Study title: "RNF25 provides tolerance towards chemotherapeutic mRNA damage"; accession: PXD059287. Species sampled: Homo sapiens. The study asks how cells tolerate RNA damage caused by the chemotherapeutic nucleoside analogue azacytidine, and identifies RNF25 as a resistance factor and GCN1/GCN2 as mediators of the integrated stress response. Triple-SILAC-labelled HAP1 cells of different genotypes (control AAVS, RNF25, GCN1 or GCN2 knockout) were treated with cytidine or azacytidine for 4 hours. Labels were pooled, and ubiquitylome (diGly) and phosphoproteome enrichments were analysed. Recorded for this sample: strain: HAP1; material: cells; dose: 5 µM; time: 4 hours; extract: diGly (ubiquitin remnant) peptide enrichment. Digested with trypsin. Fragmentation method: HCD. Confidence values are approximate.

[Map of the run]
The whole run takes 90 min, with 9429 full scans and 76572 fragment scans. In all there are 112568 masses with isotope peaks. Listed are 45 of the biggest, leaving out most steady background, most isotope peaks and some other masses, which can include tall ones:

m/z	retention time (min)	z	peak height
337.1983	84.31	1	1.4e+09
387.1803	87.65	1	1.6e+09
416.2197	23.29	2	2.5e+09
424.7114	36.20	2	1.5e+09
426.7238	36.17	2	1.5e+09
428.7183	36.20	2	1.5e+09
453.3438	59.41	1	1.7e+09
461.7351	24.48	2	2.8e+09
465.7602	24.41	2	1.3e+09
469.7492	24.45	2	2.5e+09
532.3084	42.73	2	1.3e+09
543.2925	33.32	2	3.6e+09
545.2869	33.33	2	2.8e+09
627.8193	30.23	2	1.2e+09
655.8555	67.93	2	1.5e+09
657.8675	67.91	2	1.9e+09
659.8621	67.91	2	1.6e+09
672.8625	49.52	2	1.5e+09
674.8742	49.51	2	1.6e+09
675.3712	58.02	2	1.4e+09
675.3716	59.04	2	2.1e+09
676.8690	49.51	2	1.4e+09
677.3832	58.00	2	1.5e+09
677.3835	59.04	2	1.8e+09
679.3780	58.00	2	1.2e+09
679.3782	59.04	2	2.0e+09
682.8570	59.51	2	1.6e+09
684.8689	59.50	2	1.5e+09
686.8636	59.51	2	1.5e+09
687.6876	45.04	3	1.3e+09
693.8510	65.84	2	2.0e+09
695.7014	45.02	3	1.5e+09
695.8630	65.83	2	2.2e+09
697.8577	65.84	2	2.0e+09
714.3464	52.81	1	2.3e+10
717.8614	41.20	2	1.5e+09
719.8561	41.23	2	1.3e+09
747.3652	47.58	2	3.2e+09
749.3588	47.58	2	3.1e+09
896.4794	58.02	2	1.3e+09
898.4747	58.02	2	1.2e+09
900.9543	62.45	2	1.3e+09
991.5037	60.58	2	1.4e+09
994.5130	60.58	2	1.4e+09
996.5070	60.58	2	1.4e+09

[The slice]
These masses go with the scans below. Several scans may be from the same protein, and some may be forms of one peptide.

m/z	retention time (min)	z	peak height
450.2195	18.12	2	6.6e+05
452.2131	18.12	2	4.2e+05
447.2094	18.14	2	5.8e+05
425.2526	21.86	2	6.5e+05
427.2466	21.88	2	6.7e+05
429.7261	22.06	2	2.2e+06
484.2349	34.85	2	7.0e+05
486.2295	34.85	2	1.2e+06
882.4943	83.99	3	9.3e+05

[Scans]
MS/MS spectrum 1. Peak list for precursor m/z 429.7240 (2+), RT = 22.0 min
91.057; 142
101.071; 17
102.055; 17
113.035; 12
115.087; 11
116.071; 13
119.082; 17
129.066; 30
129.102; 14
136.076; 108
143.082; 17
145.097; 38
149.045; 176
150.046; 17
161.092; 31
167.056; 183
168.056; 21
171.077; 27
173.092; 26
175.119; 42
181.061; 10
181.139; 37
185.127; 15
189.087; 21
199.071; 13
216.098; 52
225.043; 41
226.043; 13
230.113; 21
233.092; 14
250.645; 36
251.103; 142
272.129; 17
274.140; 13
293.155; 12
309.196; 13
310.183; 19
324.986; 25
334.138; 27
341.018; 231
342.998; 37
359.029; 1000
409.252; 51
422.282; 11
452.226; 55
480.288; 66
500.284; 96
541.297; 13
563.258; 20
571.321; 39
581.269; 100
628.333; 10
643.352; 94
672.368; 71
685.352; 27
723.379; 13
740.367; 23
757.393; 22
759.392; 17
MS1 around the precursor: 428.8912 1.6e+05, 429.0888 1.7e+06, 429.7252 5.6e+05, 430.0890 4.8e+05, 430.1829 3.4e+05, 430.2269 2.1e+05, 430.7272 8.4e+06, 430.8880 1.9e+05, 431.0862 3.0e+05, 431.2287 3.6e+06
Identified fragments: y1 at 181.139 | y2 at 310.183 | y3 at 409.252 | y4 at 480.288 | y5 at 643.352 | y6 at 757.393 | b2 at 216.098 | y2-NH3 at 293.155 | y6-NH3 at 740.367 | b2-NH3 at 199.071 | imm(E) at 102.055 | imm(Y) at 136.076
Peptide candidates: {"TNYAVER[Label:13C(6)]": "90%"}
Source protein: Transducin beta-like protein 3 (TBL3, Q12788)

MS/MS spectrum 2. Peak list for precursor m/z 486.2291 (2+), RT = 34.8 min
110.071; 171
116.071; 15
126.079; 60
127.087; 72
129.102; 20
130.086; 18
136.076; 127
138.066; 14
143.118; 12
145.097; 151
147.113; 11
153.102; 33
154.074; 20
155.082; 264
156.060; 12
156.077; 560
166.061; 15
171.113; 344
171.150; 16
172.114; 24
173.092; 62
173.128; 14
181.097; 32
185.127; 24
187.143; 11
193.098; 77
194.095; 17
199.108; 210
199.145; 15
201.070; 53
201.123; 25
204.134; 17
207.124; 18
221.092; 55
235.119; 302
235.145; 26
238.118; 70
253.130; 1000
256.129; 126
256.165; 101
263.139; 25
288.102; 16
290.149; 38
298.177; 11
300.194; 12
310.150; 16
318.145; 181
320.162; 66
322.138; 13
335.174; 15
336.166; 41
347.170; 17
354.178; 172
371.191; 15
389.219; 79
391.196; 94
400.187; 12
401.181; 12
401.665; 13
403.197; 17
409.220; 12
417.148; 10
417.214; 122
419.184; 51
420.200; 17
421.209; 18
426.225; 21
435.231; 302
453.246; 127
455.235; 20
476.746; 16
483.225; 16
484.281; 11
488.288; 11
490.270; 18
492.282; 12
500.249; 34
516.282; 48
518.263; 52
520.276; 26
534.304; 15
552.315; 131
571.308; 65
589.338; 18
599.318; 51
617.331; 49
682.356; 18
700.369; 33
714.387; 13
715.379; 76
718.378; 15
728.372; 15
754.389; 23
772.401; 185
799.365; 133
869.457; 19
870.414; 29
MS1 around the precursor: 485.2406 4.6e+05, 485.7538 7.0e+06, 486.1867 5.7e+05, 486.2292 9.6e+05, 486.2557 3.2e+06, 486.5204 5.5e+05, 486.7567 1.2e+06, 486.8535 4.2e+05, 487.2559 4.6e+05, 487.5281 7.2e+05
Identified fragments: y1 at 185.127 | y2 at 256.165 | y3 at 371.191 | y4 at 484.281 | y5 at 571.308 | y6 at 799.365 | y6++ at 400.187 | y7 at 870.414 | b2 at 173.092 | b2-H2O at 155.082 | a2 at 145.097
Peptide candidates: {"TAC[+125.0477]SLDAR[+10.0083]": "90%"}
Source protein: NELL2-interacting cell ontogeny regulator 1 (NICOL1, Q5BLP8)

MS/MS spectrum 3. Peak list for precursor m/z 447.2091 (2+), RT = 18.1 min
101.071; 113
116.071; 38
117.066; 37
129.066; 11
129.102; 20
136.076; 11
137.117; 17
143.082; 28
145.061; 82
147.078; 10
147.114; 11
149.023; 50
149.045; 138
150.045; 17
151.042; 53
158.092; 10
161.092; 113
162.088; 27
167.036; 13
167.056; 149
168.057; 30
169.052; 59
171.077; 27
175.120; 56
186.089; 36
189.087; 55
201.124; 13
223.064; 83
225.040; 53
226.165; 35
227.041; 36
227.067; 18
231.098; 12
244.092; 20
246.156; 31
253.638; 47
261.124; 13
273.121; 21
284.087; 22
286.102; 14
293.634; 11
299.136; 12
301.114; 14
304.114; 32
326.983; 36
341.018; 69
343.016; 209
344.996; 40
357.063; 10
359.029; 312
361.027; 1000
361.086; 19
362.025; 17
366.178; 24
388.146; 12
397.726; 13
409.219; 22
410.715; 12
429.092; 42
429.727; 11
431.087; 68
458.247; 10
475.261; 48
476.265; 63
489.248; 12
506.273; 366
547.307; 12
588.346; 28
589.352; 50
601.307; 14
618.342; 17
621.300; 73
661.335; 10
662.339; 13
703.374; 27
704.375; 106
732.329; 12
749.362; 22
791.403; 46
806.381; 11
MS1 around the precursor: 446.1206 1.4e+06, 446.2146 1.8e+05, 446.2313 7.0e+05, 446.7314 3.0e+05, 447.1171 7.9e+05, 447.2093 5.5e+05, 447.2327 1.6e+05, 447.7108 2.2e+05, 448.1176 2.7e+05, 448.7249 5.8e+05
Identified fragments: y1 at 175.120 | y2 at 246.156 | y3 at 409.219 | y4 at 506.273 | y4++ at 253.638 | y5 at 621.300 | y6 at 749.362 | y7 at 806.381 | b2 at 145.061 | b3 at 273.121 | b4 at 388.146 | y1-NH3 at 158.092 | y4-NH3 at 489.248 | y6-NH3 at 732.329 | y6-H2O++ at 366.178 | a2 at 117.066 | imm(Q) at 101.071 | imm(Y) at 136.076
Peptide candidates: {"SGQDPYAR": "99%"}
Source protein: Polypeptide N-acetylgalactosaminyltransferase 2 (GALNT2, Q10471)
Further peaks fit a co-eluting peptide: TSDITQAR [z=2] - b2 at 189.087 | b3 at 304.114 | y4 at 475.261 | y5 at 588.346 | y6 at 703.374

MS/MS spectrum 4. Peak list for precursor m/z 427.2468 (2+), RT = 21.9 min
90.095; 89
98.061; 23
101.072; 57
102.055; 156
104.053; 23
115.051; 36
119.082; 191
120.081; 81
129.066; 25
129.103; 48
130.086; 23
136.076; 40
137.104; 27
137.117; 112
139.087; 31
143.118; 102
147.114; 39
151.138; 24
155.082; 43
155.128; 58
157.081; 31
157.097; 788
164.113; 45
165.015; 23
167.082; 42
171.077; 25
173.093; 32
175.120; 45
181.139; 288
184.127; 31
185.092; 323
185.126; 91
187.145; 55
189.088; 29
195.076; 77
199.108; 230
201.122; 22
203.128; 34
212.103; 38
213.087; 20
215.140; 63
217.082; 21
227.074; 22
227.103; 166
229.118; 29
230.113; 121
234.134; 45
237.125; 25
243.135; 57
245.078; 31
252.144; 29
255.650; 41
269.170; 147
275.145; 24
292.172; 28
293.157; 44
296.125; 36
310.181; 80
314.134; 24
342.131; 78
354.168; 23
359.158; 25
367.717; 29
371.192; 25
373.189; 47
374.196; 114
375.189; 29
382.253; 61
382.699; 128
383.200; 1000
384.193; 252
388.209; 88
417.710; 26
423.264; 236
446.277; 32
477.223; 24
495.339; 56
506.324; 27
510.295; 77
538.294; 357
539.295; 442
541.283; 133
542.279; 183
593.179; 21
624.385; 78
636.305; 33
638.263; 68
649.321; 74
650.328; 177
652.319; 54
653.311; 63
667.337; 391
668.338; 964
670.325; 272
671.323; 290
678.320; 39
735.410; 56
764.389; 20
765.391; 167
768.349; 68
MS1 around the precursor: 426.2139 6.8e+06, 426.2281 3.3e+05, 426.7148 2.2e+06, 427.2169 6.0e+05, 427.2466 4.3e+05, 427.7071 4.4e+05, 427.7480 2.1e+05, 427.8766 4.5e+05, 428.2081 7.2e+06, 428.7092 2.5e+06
Identified fragments: y1 at 155.128 | y2 at 269.170 | y3 at 382.253 | y4 at 495.339 | y5 at 624.385 | b2 at 230.113 | b3 at 359.158 | y1-H2O at 137.117 | y2-NH3 at 252.144 | y6-NH3 at 735.410 | y6-H2O++ at 367.717 | b2-H2O at 212.103 | b2-NH3 at 213.087 | b3-NH3 at 342.131 | imm(Q) at 101.072 | imm(E) at 102.055
Peptide candidates: {"TQEIINK[Label:13C(6)15N(2)]": "80%", "another sequence or form": "20%"}
Source protein: DNA repair and recombination protein RAD54B (RAD54B, Q9Y620), if the peptide is right

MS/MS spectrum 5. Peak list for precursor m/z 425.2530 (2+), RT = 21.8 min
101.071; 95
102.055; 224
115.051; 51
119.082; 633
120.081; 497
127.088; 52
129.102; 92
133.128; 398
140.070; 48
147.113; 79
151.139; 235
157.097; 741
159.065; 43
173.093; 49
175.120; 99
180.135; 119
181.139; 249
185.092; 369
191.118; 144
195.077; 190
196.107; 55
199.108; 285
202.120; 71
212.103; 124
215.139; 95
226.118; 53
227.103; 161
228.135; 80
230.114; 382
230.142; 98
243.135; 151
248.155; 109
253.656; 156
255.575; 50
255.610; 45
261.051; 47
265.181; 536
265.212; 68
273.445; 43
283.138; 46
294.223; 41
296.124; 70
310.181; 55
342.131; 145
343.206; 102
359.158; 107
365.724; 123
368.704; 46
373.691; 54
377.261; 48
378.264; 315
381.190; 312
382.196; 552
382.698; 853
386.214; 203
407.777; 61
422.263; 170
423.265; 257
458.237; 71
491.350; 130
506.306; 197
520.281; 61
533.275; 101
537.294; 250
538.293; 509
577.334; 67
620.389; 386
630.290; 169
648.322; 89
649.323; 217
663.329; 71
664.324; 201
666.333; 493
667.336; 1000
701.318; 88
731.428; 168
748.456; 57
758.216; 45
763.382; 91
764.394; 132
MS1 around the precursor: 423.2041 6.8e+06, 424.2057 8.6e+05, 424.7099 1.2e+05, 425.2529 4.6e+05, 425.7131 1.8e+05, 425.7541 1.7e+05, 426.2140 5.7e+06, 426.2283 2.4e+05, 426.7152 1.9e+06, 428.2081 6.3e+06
Identified fragments: y1 at 151.139 | y2 at 265.181 | y3 at 378.264 | y4 at 491.350 | y5 at 620.389 | y6 at 748.456 | b2 at 230.114 | b3 at 359.158 | y1-H2O at 133.128 | y2-NH3 at 248.155 | y6-NH3 at 731.428 | y6-H2O++ at 365.724 | b2-H2O at 212.103 | b3-NH3 at 342.131 | a2 at 202.120 | imm(Q) at 101.071 | imm(E) at 102.055
Peptide candidates: {"TQEIINK[Label:2H(4)]": "99%"}
Source protein: DNA repair and recombination protein RAD54B (RAD54B, Q9Y620)

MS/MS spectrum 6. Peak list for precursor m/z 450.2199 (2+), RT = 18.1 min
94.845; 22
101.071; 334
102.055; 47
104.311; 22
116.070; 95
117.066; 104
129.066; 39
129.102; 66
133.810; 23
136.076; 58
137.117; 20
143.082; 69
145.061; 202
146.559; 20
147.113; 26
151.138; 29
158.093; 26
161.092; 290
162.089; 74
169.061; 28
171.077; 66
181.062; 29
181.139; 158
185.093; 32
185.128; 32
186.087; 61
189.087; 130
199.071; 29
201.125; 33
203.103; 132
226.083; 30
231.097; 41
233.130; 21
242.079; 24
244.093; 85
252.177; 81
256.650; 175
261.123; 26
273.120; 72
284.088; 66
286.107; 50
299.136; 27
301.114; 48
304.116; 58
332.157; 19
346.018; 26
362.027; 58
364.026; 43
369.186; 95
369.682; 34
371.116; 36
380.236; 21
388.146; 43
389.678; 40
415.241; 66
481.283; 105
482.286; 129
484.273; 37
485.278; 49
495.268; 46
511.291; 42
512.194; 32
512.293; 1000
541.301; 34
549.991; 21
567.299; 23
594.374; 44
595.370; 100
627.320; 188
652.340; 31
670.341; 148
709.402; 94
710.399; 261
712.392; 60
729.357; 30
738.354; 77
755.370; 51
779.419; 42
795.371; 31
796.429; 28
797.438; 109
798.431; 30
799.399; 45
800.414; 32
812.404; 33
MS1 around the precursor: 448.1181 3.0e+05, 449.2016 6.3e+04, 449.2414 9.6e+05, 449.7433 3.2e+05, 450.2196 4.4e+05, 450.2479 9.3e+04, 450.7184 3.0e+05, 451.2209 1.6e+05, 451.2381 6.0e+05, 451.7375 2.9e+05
Against scan 3, this peptide measures about 6.02 Da heavier. Shared peaks include scan 3's b2, b3 and b4. Moved by the same mass, divided by the ion's charge: scan 3's y1 to 181.139, y2 to 252.177, y3 to 415.241, y4 to 512.293, y4++ to 256.650.
Identified fragments: y1 at 181.139 | y2 at 252.177 | y3 at 415.241 | y4 at 512.293 | y4++ at 256.650 | y5 at 627.320 | y7 at 812.404 | b2 at 145.061 | b3 at 273.120 | b4 at 388.146 | y4-NH3 at 495.268 | y6-NH3 at 738.354 | y6-H2O++ at 369.186 | y6-NH3++ at 369.682 | y7-NH3 at 795.371 | b4-NH3 at 371.116 | a2 at 117.066 | int. GQD at 301.114 | imm(Q) at 101.071 | imm(Y) at 136.076
Peptide candidates: {"SGQDPYAR[Label:13C(6)]": "99%"}
Source protein: Polypeptide N-acetylgalactosaminyltransferase 2 (GALNT2, Q10471)

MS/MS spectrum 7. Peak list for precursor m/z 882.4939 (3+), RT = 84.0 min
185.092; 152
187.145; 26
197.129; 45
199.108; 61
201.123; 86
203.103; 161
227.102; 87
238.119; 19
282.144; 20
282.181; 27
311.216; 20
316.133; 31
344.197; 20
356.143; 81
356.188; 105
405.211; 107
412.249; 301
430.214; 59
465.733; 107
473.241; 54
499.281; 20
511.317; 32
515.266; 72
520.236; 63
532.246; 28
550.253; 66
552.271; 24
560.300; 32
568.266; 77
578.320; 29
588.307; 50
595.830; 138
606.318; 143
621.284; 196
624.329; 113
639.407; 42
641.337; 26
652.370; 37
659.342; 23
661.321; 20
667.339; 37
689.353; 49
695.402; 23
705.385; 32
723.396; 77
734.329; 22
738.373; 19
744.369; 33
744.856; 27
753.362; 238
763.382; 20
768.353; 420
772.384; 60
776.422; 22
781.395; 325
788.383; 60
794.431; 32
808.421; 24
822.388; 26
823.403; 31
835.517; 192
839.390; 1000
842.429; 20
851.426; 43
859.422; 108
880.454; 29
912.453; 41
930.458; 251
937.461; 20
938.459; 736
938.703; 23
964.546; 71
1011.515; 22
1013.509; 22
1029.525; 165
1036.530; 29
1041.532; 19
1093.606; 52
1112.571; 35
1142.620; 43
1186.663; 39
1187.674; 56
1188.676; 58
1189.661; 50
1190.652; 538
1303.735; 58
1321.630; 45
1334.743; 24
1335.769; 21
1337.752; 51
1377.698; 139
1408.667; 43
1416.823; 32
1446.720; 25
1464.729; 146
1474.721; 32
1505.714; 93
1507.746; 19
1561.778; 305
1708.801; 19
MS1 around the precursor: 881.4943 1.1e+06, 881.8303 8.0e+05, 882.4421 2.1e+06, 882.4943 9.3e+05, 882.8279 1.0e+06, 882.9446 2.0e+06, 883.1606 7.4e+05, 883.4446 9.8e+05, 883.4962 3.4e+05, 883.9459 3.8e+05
Identified fragments: y3 at 311.216 | y8 at 835.517 | y9 at 964.546 | y10 at 1093.606 | y11 at 1190.652 | y11++ at 595.830 | y12 at 1303.735 | y12++ at 652.370 | y13 at 1416.823 | b2 at 201.123 | b10-H2O at 1041.532 | b11-H2O at 1112.571
Peptide candidates: {"TVPVFESVEAAVLLPEEPVSQLGVK[Label:13C(6)15N(2)]": "90%"}
Source protein: Transducin beta-like protein 3 (TBL3, Q12788)

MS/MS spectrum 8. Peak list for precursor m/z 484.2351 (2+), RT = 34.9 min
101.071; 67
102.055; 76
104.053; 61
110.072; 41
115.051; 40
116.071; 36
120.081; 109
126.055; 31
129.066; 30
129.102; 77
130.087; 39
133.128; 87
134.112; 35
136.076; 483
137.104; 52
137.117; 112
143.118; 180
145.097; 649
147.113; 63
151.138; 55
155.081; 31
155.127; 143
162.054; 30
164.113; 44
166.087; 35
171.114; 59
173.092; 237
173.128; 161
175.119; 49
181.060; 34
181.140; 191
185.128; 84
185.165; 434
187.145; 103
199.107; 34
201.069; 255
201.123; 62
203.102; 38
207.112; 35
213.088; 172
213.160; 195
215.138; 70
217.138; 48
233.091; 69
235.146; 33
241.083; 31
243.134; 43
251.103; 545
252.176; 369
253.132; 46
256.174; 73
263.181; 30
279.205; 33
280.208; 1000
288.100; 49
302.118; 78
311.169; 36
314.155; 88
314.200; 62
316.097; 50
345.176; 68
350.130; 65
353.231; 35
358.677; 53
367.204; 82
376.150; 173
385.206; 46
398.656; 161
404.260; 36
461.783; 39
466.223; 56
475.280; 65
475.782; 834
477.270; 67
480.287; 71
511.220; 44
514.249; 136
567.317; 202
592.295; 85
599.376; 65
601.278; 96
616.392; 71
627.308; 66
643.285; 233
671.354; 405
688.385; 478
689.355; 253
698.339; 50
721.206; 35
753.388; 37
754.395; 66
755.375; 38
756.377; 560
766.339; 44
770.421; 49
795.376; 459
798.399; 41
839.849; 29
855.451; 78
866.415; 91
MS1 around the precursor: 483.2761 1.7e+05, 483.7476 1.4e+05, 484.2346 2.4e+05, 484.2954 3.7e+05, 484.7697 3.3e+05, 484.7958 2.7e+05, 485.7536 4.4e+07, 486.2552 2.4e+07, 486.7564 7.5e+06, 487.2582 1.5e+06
Compared with scan 2, the neutral mass is about 3.99 Da lighter. Recurring here: scan 2's b2. Shifted by that mass: that scan's y1 to 181.140, y2 to 252.176, y3 to 367.204, y4 to 480.287, y5 to 567.317.
Identified fragments: y1 at 181.140 | y2 at 252.176 | y3 at 367.204 | y4 at 480.287 | y5 at 567.317 | y6 at 795.376 | y7 at 866.415 | b2 at 173.092 | y1-NH3 at 164.113 | b2-H2O at 155.081 | a2 at 145.097
Peptide candidates: {"TAC[+125.0477]SLDAR[+6.0201]": "90%"}
Source protein: NELL2-interacting cell ontogeny regulator 1 (NICOL1, Q5BLP8)

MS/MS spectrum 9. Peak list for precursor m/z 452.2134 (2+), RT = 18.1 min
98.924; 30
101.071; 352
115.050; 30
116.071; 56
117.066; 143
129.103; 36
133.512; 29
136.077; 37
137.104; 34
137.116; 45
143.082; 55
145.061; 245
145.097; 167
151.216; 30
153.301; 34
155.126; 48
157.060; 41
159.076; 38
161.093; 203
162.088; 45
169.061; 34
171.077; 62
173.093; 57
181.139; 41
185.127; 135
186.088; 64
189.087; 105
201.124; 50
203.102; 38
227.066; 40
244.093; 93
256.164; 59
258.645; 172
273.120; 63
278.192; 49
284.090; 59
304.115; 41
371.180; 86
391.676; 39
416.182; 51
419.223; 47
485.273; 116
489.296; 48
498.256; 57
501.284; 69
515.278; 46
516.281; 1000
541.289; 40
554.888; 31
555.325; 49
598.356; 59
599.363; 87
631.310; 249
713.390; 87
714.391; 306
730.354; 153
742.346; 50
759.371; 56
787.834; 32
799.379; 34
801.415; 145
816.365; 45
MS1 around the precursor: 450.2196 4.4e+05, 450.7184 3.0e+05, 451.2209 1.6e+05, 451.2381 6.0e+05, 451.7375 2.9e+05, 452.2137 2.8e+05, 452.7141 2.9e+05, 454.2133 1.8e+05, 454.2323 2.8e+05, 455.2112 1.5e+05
Against scan 3, this peptide measures about 10.01 Da heavier. Shared peaks include scan 3's b2 and b3. Shifted by that mass, divided by the ion's charge: scan 3's y1 to 185.127, y2 to 256.164, y4 to 516.281, y4++ to 258.645, y5 to 631.310.
Identified fragments: y1 at 185.127 | y2 at 256.164 | y4 at 516.281 | y4++ at 258.645 | y5 at 631.310 | y6 at 759.371 | b2 at 145.061 | b3 at 273.120 | y6-NH3 at 742.346 | y6-H2O++ at 371.180 | a2 at 117.066 | int. GQ at 186.088 | int. QD at 244.093 | imm(Q) at 101.071 | imm(Y) at 136.077
Peptide candidates: {"SGQDPYAR[Label:13C(6)15N(4)]": "99%"}
Source protein: Polypeptide N-acetylgalactosaminyltransferase 2 (GALNT2, Q10471)

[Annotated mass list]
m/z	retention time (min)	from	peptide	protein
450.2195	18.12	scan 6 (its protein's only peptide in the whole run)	SGQDPYAR[Label:13C(6)]	GALNT2 (rests on one peptide)
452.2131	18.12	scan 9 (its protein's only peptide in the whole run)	SGQDPYAR[Label:13C(6)15N(4)]	GALNT2 (rests on one peptide)
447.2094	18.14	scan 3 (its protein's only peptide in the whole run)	SGQDPYAR	GALNT2 (rests on one peptide)
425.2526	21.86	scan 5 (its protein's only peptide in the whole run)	TQEIINK[Label:2H(4)]	RAD54B (rests on one peptide)
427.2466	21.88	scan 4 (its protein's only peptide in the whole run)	TQEIINK[Label:13C(6)15N(2)] (uncertain)	RAD54B, if the peptide is right (rests on one peptide)
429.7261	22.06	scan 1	TNYAVER[Label:13C(6)]	TBL3
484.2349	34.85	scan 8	TAC[+125.0477]SLDAR[+6.0201]	NICOL1
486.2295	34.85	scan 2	TAC[+125.0477]SLDAR[+10.0083]	NICOL1
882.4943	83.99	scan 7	TVPVFESVEAAVLLPEEPVSQLGVK[Label:13C(6)15N(2)]	TBL3

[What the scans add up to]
- Scans 1 and 7: 2 peptides of Transducin beta-like protein 3 (TBL3, Q12788). These scans cover residues 13-19 and 232-256 of its 808 residues.